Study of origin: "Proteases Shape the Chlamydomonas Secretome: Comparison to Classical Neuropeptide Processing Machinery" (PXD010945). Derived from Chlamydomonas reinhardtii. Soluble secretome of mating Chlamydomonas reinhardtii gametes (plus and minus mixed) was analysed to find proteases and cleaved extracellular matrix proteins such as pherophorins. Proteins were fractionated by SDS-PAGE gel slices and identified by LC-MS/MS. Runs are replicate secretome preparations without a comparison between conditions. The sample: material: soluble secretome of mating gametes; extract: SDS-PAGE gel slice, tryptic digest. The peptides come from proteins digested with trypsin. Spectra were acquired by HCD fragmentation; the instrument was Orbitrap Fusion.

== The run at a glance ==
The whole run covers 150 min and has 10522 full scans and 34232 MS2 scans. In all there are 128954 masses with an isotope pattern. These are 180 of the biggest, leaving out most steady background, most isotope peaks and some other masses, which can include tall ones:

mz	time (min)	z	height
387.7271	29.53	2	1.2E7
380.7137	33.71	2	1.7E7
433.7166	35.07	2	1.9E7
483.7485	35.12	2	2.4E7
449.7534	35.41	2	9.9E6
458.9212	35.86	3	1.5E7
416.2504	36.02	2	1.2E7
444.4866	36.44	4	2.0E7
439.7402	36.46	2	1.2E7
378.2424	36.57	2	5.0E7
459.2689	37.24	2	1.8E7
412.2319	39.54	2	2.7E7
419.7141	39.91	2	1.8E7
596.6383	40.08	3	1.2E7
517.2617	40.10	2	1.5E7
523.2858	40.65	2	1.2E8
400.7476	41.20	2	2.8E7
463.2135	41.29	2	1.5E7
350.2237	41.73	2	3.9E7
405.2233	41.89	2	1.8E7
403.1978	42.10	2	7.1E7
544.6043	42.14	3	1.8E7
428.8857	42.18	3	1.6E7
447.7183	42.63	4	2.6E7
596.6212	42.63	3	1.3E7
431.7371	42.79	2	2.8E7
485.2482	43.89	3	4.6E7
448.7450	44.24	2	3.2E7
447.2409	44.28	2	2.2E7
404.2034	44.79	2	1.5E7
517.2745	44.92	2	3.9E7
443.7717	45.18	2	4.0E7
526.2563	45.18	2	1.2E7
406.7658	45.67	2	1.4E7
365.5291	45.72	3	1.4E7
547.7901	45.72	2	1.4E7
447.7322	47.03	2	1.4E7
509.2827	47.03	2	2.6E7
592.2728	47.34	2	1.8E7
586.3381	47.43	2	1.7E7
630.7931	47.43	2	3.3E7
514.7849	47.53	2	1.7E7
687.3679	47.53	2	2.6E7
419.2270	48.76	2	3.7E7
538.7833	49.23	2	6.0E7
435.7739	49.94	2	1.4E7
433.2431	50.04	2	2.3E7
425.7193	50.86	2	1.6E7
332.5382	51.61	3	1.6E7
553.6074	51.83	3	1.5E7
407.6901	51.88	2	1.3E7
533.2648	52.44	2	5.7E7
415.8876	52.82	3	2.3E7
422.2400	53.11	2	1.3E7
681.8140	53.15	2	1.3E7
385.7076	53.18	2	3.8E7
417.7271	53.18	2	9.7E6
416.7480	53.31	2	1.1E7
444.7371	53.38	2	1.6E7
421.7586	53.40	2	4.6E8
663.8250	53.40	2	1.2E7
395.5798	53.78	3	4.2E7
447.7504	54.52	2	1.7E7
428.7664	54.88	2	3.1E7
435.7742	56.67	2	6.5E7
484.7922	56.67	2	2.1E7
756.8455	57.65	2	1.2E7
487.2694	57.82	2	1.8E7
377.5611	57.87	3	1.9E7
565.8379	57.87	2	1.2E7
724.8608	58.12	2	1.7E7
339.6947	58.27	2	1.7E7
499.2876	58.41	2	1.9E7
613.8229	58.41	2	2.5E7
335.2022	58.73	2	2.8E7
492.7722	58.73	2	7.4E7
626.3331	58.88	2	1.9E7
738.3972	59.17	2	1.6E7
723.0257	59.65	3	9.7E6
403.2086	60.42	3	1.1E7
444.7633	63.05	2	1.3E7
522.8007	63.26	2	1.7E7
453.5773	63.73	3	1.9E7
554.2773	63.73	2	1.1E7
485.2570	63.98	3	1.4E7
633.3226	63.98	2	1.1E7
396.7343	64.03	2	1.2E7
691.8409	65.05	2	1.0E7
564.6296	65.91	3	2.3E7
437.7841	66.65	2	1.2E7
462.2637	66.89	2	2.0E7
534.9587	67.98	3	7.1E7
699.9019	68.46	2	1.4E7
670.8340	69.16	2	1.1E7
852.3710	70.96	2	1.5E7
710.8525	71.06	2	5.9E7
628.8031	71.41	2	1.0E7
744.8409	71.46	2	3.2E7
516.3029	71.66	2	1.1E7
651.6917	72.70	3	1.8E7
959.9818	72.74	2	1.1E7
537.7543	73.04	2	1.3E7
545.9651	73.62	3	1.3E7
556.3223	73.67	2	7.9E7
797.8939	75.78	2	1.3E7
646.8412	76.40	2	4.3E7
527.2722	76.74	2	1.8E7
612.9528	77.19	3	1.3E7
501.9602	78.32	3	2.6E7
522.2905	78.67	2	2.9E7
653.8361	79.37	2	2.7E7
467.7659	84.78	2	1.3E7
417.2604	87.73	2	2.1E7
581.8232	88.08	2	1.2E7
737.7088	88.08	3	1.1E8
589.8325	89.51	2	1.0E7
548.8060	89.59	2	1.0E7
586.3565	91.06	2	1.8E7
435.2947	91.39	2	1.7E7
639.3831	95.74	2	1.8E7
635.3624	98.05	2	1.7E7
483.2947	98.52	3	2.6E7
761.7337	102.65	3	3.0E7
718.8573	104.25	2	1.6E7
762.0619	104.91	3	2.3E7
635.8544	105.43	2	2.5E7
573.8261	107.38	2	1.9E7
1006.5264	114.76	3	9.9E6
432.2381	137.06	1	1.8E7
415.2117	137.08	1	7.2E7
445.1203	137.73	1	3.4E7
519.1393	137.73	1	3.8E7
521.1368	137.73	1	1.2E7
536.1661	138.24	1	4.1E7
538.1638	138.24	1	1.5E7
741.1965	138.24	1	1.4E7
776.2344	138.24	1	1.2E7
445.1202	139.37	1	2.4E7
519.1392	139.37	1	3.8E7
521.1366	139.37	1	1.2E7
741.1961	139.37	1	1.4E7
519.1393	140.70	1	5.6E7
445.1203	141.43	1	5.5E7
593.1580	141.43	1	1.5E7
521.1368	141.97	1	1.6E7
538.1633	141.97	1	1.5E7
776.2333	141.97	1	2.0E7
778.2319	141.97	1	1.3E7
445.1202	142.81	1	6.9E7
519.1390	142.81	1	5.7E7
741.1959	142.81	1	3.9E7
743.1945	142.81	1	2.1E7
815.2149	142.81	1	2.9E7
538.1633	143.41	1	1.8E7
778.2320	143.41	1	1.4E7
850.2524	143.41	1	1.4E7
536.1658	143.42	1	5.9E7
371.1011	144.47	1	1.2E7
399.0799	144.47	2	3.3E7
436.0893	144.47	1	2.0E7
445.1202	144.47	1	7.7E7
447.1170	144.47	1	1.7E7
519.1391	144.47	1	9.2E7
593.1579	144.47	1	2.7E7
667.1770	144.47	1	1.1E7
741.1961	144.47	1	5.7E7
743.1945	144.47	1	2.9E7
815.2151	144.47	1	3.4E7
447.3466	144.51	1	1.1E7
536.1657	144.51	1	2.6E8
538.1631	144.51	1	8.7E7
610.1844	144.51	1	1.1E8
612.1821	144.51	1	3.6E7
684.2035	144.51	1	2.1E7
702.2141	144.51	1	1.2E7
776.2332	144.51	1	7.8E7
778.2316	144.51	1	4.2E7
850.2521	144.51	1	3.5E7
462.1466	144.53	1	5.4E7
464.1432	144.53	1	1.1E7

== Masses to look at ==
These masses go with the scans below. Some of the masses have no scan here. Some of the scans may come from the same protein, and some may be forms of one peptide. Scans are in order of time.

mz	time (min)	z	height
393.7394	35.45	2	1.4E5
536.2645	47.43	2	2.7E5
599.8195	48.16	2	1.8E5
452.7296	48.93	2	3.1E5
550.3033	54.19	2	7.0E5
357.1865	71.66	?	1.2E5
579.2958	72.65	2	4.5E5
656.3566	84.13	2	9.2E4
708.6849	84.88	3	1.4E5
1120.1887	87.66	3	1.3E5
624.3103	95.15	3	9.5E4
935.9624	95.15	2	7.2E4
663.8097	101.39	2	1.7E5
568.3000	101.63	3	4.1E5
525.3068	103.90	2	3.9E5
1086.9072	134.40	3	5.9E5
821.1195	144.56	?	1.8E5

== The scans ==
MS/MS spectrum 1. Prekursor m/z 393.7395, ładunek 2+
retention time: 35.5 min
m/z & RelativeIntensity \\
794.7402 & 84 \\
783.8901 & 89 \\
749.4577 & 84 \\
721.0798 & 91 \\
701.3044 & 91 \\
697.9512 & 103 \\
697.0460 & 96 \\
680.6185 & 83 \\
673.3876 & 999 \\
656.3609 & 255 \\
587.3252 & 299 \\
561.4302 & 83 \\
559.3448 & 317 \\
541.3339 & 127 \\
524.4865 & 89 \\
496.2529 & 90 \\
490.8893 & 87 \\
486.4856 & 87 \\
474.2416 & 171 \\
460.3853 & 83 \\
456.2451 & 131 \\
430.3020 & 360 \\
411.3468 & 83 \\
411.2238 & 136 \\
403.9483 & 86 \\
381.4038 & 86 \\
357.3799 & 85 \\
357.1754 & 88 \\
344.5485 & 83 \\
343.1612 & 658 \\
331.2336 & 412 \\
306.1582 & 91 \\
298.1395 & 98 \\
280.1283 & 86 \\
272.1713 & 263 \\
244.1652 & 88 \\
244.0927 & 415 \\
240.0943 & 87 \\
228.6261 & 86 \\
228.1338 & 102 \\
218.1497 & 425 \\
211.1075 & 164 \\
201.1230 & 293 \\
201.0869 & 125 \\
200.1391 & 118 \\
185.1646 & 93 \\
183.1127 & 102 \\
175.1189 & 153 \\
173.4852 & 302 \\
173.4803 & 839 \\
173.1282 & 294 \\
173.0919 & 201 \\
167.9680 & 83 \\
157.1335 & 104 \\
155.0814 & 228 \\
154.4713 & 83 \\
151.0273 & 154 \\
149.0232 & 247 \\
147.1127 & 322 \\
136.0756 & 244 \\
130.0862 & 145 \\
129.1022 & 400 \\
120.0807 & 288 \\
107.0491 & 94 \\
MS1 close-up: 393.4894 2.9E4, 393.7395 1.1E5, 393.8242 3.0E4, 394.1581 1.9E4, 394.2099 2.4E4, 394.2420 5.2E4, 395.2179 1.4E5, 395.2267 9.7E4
Possible identities:
1) INEVLAK 0.99
Matched peaks: 129.1022 (y_1-H2O), 130.0862 (y_1-NH3), 147.1127 (y_1), 200.1391 (a_2), 201.1230 (y_2-NH3), 211.1075 (b_2-NH3), 218.1497 (y_2), 228.1338 (b_2), 331.2336 (y_3), 343.1612 (internal NEV), 357.1754 (b_3), 430.3020 (y_4), 456.2451 (b_4), 541.3339 (y_5-H2O), 559.3448 (y_5), 656.3609 (y_6-NH3), 673.3876 (y_6)

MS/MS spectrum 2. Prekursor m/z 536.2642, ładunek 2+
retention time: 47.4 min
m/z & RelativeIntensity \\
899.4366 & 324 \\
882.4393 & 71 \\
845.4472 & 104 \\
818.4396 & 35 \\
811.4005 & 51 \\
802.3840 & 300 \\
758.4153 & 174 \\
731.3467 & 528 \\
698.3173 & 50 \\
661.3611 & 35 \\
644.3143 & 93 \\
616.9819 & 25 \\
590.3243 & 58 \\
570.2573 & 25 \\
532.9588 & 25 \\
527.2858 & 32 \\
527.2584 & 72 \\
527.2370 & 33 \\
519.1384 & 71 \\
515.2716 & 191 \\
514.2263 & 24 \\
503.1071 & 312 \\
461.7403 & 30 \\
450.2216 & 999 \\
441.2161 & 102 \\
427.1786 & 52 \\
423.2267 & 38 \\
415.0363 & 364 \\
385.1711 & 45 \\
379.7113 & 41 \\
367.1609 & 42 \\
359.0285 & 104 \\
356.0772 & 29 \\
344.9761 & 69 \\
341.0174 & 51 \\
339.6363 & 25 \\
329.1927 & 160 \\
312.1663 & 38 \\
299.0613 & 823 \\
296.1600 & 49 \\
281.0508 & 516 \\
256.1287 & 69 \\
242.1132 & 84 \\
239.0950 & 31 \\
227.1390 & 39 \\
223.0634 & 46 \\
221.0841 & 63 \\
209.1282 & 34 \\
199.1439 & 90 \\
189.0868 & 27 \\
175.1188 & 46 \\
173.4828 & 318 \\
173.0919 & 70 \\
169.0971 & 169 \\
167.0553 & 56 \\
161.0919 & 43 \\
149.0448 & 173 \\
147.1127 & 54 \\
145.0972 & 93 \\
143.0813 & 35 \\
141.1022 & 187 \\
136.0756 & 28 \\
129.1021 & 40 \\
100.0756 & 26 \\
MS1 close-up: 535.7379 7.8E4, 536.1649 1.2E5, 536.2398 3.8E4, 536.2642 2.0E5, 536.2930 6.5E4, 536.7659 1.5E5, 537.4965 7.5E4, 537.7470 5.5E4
Possible identities:
1) ATPASEWPGR 0.99
Matched peaks: 145.0972 (a_2), 173.0919 (b_2), 175.1188 (y_1), 256.1287 (internal PAS), 312.1663 (y_3-NH3), 329.1927 (y_3), 385.1711 (internal PASE), 441.2161 (y_8-H2O(2+)), 450.2216 (y_8(2+)), 515.2716 (y_4), 527.2584 (precursor-H2O(2+)), 644.3143 (y_5), 731.3467 (y_6), 802.3840 (y_7), 899.4366 (y_8)

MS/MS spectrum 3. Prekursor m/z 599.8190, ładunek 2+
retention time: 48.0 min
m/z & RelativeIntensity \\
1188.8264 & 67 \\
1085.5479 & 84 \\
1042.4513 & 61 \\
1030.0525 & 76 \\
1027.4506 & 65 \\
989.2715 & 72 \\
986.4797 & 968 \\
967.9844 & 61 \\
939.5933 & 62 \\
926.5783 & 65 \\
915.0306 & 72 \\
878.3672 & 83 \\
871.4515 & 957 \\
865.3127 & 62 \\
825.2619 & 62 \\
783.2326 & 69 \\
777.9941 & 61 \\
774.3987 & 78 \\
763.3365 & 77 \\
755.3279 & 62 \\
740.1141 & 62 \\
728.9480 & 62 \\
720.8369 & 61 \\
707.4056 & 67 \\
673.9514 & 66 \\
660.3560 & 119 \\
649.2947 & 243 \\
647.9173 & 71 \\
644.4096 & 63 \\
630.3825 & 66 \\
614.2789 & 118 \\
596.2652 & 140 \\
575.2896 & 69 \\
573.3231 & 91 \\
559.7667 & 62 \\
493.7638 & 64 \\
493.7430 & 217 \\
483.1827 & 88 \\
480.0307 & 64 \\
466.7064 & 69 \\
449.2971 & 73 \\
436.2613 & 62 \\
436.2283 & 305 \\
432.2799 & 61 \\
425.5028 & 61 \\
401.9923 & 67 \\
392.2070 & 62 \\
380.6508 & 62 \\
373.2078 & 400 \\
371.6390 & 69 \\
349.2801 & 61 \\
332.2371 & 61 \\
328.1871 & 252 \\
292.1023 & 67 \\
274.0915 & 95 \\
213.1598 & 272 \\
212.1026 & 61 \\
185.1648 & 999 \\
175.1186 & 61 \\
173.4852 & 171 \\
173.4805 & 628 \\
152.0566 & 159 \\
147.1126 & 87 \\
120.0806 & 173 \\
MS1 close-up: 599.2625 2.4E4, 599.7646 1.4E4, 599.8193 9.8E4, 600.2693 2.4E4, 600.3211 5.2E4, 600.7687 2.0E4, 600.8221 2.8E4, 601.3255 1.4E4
Possible identities:
1) LVDPNSSLPEK 0.99
Matched peaks: 147.1126 (y_1), 185.1648 (a_2), 212.1026 (internal PN), 213.1598 (b_2), 328.1871 (b_3), 373.2078 (y_3), 436.2283 (y_8(2+)), 493.7430 (y_9(2+)), 573.3231 (y_5), 660.3560 (y_6), 774.3987 (y_7), 871.4515 (y_8), 986.4797 (y_9), 1085.5479 (y_10)

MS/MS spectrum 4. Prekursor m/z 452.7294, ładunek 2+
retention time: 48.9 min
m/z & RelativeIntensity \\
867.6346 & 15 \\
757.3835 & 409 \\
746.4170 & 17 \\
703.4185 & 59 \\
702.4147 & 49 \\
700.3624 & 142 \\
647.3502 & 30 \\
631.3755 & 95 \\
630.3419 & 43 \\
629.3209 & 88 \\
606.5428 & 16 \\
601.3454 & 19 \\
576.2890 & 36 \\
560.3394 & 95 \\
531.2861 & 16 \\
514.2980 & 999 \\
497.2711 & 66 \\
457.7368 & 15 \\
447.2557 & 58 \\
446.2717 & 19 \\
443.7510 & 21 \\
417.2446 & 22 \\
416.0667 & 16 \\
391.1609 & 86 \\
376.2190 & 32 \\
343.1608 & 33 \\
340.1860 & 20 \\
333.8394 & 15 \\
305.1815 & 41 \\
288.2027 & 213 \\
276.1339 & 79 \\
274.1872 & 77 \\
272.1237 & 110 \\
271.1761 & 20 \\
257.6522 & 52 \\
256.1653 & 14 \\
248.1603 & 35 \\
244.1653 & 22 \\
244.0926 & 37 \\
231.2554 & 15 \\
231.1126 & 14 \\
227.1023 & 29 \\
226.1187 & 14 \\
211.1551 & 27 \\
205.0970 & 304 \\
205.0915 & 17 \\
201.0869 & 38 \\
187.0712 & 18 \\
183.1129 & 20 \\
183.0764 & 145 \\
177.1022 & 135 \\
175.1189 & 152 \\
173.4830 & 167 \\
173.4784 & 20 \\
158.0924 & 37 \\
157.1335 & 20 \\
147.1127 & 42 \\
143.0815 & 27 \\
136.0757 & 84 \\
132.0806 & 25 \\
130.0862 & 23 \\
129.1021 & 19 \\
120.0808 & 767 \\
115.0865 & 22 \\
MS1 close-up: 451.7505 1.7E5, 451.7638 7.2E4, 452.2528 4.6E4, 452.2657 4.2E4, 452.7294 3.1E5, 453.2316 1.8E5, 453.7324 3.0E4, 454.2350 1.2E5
Possible identities:
1) FGADPELR 0.99
Matched peaks: 120.0808 (Imm-F), 158.0924 (y_1-NH3), 175.1189 (y_1), 177.1022 (a_2), 187.0712 (internal AD), 205.0970 (b_2), 227.1023 (internal PE), 244.0926 (internal GAD), 257.6522 (y_4(2+)), 271.1761 (y_2-NH3), 276.1339 (b_3), 288.2027 (y_2), 340.1860 (internal PEL), 391.1609 (b_4), 417.2446 (y_3), 497.2711 (y_4-NH3), 514.2980 (y_4), 629.3209 (y_5), 700.3624 (y_6), 757.3835 (y_7)

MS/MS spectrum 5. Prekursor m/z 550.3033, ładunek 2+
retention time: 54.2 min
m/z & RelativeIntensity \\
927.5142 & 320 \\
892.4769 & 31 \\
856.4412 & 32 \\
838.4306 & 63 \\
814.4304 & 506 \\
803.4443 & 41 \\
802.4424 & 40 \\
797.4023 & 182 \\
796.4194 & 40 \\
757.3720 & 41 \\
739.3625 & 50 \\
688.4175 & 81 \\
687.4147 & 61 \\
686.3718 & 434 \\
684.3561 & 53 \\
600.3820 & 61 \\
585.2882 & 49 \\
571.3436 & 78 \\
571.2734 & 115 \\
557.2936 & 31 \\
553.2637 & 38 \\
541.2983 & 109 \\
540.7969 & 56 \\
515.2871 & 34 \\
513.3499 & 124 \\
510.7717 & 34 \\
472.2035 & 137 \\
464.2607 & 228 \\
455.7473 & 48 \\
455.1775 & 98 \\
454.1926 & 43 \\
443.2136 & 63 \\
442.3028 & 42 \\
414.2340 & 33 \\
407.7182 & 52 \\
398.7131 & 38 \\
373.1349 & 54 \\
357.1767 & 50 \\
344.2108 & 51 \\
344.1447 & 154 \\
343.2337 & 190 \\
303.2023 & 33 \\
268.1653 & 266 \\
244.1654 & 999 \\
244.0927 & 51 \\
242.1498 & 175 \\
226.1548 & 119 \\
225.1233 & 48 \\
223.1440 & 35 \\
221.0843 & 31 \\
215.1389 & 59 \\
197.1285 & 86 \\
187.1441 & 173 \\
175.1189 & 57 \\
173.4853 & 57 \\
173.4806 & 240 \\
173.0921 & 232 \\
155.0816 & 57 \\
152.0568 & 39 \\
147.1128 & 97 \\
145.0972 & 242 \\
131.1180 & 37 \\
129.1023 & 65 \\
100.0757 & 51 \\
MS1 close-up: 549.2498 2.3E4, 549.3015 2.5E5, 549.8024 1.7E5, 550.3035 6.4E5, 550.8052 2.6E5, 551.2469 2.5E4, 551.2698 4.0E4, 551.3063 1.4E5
Possible identities:
1) ATLQDEVVPK 0.99
Matched peaks: 129.1023 (y_1-H2O), 145.0972 (a_2), 147.1128 (y_1), 155.0816 (b_2-H2O), 173.0921 (b_2), 187.1441 (internal TL-CO), 197.1285 (internal VP), 215.1389 (internal TL), 226.1548 (y_2-H2O), 242.1498 (internal LQ), 244.0927 (internal QD), 244.1654 (y_2), 268.1653 (b_3-H2O), 343.2337 (y_3), 344.1447 (internal DEV), 357.1767 (internal LQD), 373.1349 (internal QDE), 398.7131 (y_7-H2O(2+)), 407.7182 (y_7(2+)), 414.2340 (b_4), 442.3028 (y_4), 443.2136 (internal DEVV), 455.7473 (y_8-NH3(2+)), 464.2607 (y_8(2+)), 472.2035 (internal QDEV), 541.2983 (precursor-H2O(2+)), 571.3436 (y_5), 686.3718 (y_6), 739.3625 (b_7-H2O), 757.3720 (b_7), 796.4194 (y_7-H2O), 797.4023 (y_7-NH3), 814.4304 (y_7), 838.4306 (b_8-H2O), 856.4412 (b_8), 927.5142 (y_8)

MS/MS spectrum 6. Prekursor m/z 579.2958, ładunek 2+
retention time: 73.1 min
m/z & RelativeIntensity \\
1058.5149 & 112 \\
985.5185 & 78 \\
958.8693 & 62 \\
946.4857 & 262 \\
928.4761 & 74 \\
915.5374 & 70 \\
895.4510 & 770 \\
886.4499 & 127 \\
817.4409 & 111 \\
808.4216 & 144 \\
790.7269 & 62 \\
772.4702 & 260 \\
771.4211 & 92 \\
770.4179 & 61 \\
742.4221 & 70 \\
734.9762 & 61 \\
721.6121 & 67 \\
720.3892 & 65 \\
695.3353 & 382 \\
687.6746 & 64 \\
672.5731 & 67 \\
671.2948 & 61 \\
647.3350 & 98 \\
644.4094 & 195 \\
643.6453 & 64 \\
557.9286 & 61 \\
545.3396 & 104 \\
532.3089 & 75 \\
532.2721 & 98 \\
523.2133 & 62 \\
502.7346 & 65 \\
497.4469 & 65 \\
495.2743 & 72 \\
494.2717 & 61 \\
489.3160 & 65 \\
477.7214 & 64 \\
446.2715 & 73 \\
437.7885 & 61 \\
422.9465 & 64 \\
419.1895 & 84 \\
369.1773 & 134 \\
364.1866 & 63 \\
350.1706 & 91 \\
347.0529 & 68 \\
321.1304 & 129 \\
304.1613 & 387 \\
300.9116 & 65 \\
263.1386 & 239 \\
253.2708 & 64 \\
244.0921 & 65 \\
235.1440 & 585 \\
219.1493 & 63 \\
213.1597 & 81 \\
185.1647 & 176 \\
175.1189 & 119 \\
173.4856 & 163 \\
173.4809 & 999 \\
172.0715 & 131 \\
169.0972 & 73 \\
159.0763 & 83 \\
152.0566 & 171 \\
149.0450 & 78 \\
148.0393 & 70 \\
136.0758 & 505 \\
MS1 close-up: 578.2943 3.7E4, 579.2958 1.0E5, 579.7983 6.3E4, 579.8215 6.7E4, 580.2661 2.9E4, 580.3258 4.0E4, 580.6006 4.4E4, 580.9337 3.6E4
Possible identities:
1) VYSLYLDER 0.99
Matched peaks: 136.0758 (Imm-Y), 175.1189 (y_1), 235.1440 (a_2), 263.1386 (b_2), 304.1613 (y_2), 350.1706 (b_3), 364.1866 (internal YSL), 419.1895 (y_3), 532.2721 (y_4), 695.3353 (y_5), 808.4216 (y_6), 895.4510 (y_7), 1058.5149 (y_8)

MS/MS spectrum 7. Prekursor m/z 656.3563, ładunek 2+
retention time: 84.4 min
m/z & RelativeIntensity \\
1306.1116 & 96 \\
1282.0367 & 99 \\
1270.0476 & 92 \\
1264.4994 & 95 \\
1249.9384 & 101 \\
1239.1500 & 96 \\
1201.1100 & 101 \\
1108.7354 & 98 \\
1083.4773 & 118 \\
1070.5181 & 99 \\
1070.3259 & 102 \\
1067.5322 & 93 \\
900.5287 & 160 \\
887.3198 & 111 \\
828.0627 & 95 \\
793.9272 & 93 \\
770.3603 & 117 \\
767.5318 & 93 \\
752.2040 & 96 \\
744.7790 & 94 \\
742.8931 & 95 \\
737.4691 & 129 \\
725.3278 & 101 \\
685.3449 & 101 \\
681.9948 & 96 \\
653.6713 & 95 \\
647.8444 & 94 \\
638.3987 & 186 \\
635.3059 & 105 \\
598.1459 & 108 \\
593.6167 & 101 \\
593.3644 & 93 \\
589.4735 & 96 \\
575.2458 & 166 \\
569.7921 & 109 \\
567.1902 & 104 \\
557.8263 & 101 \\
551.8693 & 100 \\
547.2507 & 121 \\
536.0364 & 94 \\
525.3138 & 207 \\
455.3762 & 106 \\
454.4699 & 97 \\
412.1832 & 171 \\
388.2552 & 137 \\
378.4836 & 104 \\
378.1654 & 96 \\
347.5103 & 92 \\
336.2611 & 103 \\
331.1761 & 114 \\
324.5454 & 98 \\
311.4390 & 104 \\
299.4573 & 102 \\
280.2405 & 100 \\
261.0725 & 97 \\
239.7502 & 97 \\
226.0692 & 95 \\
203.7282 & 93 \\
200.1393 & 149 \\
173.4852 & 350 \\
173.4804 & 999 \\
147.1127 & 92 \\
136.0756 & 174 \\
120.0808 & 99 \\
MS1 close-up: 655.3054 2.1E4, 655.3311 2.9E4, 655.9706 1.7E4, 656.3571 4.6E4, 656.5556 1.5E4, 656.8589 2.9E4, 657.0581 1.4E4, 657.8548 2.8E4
Possible identities:
1) [Gln->pyro-Glu]-QSVNYVIHGLAK 0.99
Matched peaks: 136.0756 (Imm-Y), 147.1127 (y_1), 200.1393 (y_2-H2O), 388.2552 (y_4), 412.1832 (b_4), 525.3138 (y_5), 547.2507 (a_5), 575.2458 (b_5), 638.3987 (y_6), 647.8444 (precursor-NH3(2+)), 737.4691 (y_7), 900.5287 (y_8)

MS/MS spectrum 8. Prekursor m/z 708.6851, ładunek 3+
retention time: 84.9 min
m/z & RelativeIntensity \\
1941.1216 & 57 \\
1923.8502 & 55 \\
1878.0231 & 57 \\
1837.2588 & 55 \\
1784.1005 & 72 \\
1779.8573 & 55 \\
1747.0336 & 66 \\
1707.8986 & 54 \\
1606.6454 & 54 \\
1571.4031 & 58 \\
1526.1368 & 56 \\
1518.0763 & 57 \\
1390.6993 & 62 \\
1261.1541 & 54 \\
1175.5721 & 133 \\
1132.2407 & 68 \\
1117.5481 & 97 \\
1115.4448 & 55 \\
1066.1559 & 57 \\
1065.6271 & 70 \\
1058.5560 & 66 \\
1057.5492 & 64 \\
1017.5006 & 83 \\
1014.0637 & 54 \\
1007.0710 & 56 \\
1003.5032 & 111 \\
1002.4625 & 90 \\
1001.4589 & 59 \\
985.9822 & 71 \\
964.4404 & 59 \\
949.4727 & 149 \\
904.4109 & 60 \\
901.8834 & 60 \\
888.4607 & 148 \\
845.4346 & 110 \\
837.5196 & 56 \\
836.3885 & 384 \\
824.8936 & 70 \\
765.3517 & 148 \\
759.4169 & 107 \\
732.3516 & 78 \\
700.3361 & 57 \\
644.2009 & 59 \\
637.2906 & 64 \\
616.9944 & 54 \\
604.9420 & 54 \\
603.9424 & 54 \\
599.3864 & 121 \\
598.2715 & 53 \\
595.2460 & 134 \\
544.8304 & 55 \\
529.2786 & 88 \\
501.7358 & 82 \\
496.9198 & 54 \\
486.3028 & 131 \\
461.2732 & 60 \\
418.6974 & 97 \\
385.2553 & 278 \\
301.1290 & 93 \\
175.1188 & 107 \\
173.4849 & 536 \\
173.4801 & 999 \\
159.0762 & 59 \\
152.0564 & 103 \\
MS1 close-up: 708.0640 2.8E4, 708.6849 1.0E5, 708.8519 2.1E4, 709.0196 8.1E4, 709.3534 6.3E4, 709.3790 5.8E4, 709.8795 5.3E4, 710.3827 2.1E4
Possible identities:
1) HEAGEALGAIGTEEC[Carbamidomethyl]LTPLR 0.99
Matched peaks: 175.1188 (y_1), 385.2553 (y_3), 418.6974 (b_9(2+)), 486.3028 (y_4), 595.2460 (b_6), 599.3864 (y_5), 759.4169 (y_6), 765.3517 (b_8), 836.3885 (b_9), 888.4607 (y_7), 949.4727 (b_10), 1017.5006 (y_8), 1175.5721 (y_10)

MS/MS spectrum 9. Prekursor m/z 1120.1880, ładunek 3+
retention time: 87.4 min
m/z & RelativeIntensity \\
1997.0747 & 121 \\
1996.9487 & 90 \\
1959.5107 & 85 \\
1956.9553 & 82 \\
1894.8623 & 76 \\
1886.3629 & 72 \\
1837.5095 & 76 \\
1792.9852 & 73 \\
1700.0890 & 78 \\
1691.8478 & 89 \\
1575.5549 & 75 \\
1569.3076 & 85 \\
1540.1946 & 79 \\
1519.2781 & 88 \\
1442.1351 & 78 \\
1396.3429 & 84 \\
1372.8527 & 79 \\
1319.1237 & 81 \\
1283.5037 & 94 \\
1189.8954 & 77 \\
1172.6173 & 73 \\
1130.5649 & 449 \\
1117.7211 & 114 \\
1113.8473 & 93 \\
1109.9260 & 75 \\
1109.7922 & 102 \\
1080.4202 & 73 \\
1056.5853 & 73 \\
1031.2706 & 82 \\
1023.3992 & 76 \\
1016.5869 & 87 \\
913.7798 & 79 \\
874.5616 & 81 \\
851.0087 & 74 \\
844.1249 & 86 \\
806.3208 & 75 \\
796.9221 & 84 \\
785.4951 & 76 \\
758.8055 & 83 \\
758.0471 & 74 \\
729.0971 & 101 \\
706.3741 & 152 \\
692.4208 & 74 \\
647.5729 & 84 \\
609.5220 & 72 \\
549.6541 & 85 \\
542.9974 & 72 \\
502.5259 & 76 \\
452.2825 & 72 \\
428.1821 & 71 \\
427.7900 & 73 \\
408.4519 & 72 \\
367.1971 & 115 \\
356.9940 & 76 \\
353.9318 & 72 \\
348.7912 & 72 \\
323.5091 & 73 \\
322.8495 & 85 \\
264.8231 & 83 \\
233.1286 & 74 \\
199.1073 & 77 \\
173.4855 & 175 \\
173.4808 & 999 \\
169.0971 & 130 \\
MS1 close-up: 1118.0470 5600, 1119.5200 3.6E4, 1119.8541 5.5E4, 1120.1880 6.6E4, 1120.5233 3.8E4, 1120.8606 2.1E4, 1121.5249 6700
Possible identities:
1) AHPEAGDEESPYYSVDPTPALPTSTPTEELR via the M+2 peak 0.60
Matched peaks: 706.3741 (y_13(2+)), 796.9221 (y_15-NH3(2+)), 1023.3992 (b_10), 1113.8473 (precursor-NH3(3+)), 1130.5649 (y_10), 1283.5037 (b_12)

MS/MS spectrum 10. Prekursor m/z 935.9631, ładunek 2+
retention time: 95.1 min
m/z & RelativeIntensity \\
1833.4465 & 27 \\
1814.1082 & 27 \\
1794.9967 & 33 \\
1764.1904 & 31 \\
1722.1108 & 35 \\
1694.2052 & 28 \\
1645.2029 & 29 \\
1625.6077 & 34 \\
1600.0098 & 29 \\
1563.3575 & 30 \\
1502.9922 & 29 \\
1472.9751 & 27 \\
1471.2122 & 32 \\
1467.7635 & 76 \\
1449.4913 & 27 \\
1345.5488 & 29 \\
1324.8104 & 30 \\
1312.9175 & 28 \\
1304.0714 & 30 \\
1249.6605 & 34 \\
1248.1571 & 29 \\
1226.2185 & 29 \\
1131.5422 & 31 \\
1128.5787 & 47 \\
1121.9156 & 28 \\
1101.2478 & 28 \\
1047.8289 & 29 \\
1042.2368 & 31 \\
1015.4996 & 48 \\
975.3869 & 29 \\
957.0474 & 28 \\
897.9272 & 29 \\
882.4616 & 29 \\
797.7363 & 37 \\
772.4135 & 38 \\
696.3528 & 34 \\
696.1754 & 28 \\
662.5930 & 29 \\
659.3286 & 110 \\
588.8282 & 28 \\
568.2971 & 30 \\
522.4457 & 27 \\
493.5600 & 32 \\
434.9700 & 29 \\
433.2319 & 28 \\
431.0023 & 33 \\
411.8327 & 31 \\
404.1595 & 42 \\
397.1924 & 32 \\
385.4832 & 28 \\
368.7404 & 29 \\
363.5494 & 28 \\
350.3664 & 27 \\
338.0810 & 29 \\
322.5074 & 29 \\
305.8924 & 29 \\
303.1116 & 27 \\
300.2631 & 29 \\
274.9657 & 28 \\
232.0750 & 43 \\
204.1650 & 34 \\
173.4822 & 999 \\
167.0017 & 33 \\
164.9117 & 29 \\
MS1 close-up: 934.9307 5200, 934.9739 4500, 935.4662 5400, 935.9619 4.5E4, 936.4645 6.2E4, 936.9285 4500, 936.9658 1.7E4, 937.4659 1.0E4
Possible identities:
1) AC[Carbamidomethyl]ATPELLDQLPC[Carbamidomethyl]VQR 0.90
Matched peaks: 232.0750 (b_2), 303.1116 (b_3), 404.1595 (b_4), 659.3286 (y_5), 772.4135 (y_6), 1015.4996 (y_8), 1128.5787 (y_9), 1467.7635 (y_12)

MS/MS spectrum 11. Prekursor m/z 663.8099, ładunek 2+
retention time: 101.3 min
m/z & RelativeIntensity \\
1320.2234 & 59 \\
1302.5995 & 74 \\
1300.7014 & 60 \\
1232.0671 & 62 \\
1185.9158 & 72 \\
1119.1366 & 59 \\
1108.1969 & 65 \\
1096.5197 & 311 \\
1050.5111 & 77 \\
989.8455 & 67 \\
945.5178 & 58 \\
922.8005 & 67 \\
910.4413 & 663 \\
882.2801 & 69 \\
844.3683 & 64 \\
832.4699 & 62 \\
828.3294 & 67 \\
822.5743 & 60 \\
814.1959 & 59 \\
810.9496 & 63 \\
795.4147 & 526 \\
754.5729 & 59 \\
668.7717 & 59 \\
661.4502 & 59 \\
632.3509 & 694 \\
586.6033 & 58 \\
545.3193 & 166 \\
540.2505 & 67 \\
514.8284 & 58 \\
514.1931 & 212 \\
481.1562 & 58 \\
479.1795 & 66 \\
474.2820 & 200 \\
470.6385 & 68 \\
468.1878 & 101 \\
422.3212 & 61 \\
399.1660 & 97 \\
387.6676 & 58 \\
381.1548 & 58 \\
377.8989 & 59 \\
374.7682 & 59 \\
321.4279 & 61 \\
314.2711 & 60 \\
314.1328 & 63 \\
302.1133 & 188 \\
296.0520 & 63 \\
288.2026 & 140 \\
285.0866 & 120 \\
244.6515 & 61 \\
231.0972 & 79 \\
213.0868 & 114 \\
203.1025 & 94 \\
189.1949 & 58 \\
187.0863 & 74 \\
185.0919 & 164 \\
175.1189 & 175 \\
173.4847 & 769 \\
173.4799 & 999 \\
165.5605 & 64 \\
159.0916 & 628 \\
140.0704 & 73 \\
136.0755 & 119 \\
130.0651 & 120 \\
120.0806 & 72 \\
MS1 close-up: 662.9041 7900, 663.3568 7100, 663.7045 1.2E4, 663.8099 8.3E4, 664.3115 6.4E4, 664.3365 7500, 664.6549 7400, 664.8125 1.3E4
Possible identities:
1) ETWDYSAWIR 0.99
Matched peaks: 136.0755 (Imm-Y), 159.0916 (Imm-W), 175.1189 (y_1), 203.1025 (a_2), 213.0868 (b_2-H2O), 231.0972 (b_2), 288.2026 (y_2), 302.1133 (internal WD), 399.1660 (b_3-H2O), 474.2820 (y_3), 514.1931 (b_4-H2O), 540.2505 (y_8-NH3(2+)), 545.3193 (y_4), 632.3509 (y_5), 795.4147 (y_6), 910.4413 (y_7), 1096.5197 (y_8)

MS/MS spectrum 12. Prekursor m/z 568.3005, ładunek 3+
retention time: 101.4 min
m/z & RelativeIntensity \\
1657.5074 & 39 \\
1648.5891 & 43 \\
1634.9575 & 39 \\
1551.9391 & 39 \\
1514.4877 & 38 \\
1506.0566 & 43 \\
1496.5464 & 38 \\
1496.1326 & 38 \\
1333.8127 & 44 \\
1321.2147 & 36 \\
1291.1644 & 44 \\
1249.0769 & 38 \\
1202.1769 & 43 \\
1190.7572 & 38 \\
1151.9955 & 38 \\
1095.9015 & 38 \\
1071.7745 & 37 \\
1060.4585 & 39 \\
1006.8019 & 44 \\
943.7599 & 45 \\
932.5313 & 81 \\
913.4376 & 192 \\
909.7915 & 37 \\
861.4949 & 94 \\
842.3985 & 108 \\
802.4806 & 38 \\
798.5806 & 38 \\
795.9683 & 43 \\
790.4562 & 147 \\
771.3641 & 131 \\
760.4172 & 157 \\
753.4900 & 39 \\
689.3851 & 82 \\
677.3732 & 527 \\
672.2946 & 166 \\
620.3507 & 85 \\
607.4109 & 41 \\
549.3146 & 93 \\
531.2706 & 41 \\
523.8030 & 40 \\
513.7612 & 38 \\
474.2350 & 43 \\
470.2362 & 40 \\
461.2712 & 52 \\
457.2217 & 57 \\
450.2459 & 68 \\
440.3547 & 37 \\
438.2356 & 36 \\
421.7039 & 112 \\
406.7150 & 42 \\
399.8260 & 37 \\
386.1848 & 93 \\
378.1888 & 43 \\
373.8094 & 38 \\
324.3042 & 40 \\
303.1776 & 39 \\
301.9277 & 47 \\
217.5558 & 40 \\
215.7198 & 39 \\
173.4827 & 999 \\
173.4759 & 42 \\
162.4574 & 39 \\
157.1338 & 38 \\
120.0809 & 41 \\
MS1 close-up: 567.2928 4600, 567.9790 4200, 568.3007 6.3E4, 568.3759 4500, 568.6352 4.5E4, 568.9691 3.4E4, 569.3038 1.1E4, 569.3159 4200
Possible identities:
1) NKGGDEAVAALGAVFGAR 0.99
Matched peaks: 120.0809 (Imm-F), 303.1776 (y_3), 386.1848 (b_8(2+)), 421.7039 (b_9(2+)), 450.2459 (y_4), 457.2217 (b_10(2+)), 513.7612 (b_11(2+)), 549.3146 (y_5), 620.3507 (y_6), 672.2946 (b_7), 677.3732 (y_7), 771.3641 (b_8), 790.4562 (y_8), 842.3985 (b_9), 861.4949 (y_9), 913.4376 (b_10), 932.5313 (y_10)

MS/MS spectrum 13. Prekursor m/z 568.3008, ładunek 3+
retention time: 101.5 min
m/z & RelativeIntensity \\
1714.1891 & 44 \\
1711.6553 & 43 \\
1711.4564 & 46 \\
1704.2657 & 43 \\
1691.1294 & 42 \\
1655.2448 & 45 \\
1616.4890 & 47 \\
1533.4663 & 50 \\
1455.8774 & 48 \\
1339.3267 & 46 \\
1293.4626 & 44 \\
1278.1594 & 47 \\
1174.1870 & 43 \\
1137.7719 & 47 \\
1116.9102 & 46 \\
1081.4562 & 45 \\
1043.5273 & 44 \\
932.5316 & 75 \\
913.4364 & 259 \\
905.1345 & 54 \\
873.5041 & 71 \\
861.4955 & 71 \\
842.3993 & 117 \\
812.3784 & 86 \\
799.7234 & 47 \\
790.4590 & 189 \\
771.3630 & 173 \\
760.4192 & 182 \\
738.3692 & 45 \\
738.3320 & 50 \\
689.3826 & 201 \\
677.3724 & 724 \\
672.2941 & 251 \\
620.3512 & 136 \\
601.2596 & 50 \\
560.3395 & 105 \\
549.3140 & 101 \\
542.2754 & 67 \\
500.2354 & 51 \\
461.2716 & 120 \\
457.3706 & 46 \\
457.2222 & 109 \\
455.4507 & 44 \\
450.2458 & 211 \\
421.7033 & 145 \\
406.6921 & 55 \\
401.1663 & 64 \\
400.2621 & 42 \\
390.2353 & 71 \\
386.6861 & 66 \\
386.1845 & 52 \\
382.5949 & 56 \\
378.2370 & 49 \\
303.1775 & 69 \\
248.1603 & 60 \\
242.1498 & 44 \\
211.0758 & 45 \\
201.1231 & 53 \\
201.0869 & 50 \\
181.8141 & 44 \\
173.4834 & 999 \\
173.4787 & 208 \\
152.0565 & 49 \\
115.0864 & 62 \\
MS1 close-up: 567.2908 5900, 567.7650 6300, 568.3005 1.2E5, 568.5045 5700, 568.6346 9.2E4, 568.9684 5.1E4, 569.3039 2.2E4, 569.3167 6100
Same precursor as scan 12 and at about the same time. Recurring here: scan 12's y_3, y_4, y_5, y_6, y_7, y_8, y_9 and y_10.
Possible identities:
1) NKGGDEAVAALGAVFGAR 0.99
Matched peaks: 201.0869 (internal EA), 242.1498 (internal AVA), 303.1775 (y_3), 386.1845 (b_8(2+)), 421.7033 (b_9(2+)), 450.2458 (y_4), 457.2222 (b_10(2+)), 542.2754 (b_12(2+)), 549.3140 (y_5), 601.2596 (b_6), 620.3512 (y_6), 672.2941 (b_7), 677.3724 (y_7), 771.3630 (b_8), 790.4590 (y_8), 842.3993 (b_9), 861.4955 (y_9), 913.4364 (b_10), 932.5316 (y_10)
Further peaks fit a co-eluting peptide: AAEEVATSALAEVAAATK/3 at m/z 568.30, with 248.1603 (y_2), 390.2353 (y_4), 401.1663 (b_4), 461.2716 (y_5), 500.2354 (b_5), 560.3395 (y_6), 689.3826 (y_7), 760.4192 (y_8), 873.5041 (y_9)

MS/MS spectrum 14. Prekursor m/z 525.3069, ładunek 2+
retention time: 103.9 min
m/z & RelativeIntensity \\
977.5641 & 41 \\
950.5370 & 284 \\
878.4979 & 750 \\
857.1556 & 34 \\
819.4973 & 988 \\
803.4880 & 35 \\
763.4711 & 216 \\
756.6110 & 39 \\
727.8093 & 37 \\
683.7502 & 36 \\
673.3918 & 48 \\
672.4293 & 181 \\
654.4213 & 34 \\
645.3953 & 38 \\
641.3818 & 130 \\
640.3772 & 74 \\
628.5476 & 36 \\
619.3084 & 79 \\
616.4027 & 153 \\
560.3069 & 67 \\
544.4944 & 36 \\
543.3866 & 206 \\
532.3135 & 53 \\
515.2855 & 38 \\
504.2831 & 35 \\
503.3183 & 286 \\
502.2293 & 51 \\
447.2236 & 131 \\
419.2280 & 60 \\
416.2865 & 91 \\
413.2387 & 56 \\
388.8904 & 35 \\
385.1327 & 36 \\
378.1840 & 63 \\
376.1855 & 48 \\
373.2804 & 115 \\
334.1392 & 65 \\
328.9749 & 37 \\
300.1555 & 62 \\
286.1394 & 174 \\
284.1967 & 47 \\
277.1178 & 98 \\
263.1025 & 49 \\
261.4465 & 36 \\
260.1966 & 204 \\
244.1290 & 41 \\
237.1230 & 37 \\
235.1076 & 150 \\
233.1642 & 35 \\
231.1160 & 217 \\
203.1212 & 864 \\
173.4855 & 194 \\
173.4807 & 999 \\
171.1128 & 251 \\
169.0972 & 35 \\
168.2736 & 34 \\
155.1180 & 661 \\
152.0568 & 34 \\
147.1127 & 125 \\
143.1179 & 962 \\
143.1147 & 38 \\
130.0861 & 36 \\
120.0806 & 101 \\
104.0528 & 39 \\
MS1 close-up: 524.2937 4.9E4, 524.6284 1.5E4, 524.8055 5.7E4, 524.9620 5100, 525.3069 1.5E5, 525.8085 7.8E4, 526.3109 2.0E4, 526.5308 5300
Possible identities:
1) AVDFLSGVLK via the M+1 peak 0.99
Matched peaks: 120.0806 (Imm-F), 130.0861 (y_1-NH3), 143.1179 (a_2), 147.1127 (y_1), 171.1128 (b_2), 244.1290 (internal SGV), 260.1966 (y_2), 286.1394 (b_3), 376.1855 (internal DFL), 416.2865 (y_4), 503.3183 (y_5), 616.4027 (y_6), 763.4711 (y_7), 878.4979 (y_8), 977.5641 (y_9)
Further peaks fit a co-eluting peptide: VMFEGILLK/2 at m/z 525.31, with 231.1160 (b_2), 373.2804 (y_3), 378.1840 (b_3), 543.3866 (y_5), 672.4293 (y_6), 819.4973 (y_7), 950.5370 (y_8)

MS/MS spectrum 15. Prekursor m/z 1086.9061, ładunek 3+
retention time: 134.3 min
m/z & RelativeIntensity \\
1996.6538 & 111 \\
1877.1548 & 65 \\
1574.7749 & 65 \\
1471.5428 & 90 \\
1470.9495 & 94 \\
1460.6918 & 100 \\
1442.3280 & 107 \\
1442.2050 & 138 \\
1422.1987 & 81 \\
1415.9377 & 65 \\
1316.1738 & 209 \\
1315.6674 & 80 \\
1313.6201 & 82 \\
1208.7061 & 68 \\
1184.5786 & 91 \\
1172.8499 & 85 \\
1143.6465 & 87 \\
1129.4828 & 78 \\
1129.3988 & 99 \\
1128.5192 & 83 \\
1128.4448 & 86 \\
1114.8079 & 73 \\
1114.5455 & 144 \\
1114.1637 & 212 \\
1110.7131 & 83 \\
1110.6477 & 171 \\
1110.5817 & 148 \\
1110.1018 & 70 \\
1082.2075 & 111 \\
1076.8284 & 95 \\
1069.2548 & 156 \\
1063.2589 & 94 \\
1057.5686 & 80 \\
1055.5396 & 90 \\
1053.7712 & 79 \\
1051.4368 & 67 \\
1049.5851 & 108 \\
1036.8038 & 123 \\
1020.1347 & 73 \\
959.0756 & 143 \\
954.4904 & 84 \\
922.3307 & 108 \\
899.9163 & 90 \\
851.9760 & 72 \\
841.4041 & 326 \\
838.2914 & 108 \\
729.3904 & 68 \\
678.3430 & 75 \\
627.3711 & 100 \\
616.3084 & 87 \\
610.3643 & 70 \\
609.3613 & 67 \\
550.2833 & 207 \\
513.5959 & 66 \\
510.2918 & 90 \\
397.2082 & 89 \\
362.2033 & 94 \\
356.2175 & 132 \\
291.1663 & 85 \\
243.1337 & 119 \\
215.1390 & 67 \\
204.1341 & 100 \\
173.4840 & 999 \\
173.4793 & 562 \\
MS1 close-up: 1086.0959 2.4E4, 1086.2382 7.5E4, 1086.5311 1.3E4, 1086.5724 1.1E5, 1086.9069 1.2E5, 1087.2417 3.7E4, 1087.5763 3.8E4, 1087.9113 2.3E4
Possible identities: not identified
Several fragments fit a peptide of similar m/z: ELLVTAPGLGQYISGAILFEETLYQSTASGK/3 at m/z 1086.24, with 204.1341 (y_2), 243.1337 (b_2), 291.1663 (y_3), 356.2175 (b_3), 362.2033 (y_4), 550.2833 (y_6), 627.3711 (b_6), 678.3430 (y_7), 841.4041 (y_8), 954.4904 (y_9), 1055.5396 (y_10), 1184.5786 (y_11), 1313.6201 (y_12), 1460.6918 (y_13)

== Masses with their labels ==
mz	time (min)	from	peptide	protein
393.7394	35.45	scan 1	INEVLAK	Uncharacterized protein (A8IX72)
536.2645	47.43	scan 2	ATPASEWPGR	NADAR domain-containing protein (A0A2K3DQ59)
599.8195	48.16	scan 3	LVDPNSSLPEK	Deoxyhypusine hydroxylase (A8IGJ8)
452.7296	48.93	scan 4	FGADPELR	NADAR domain-containing protein (A0A2K3DQ59)
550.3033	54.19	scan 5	ATLQDEVVPK	ENTH domain-containing protein (A0A2K3DEC1)
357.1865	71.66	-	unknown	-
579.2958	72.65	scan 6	VYSLYLDER	ENTH domain-containing protein (A0A2K3DEC1)
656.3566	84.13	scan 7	[Gln->pyro-Glu]-QSVNYVIHGLAK	ENTH domain-containing protein (A0A2K3DEC1)
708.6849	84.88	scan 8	HEAGEALGAIGTEEC[Carbamidomethyl]LTPLR	Deoxyhypusine hydroxylase (A8IGJ8)
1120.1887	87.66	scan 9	AHPEAGDEESPYYSVDPTPALPTSTPTEELR via the M+2 peak (uncertain)	Deoxyhypusine hydroxylase (A8IGJ8), if the peptide is right
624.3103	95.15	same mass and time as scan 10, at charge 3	AC[Carbamidomethyl]ATPELLDQLPC[Carbamidomethyl]VQR	ENTH domain-containing protein (A0A2K3DEC1)
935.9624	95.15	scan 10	AC[Carbamidomethyl]ATPELLDQLPC[Carbamidomethyl]VQR	ENTH domain-containing protein (A0A2K3DEC1)
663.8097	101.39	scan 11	ETWDYSAWIR	ENTH domain-containing protein (A0A2K3DEC1)
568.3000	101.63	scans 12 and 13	NKGGDEAVAALGAVFGAR	Deoxyhypusine hydroxylase (A8IGJ8)
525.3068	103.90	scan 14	AVDFLSGVLK via the M+1 peak	Deoxyhypusine hydroxylase (A8IGJ8)
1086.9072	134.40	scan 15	unknown	-
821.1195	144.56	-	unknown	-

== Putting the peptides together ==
- Scans 2 and 4: 2 peptides of NADAR domain-containing protein (CHLRE_06g286850v5, A0A2K3DQ59). These scans cover residues 110-117 and 149-158 of its 256 residues.
- Scans 3, 8, 12, 13 and 14: 4 peptides of Deoxyhypusine hydroxylase (CHLRE_10g435550v5, A8IGJ8). These scans cover residues 21-31, 96-115, 193-210 and 230-239 of its 319 residues. Scan 9 may belong here too.
- Scans 5, 6, 7, 10 and 11: 5 peptides of ENTH domain-containing protein (CHLRE_09g393136v5, A0A2K3DEC1). These scans cover residues 46-55, 73-84, 143-161 and 187-202 of its 731 residues.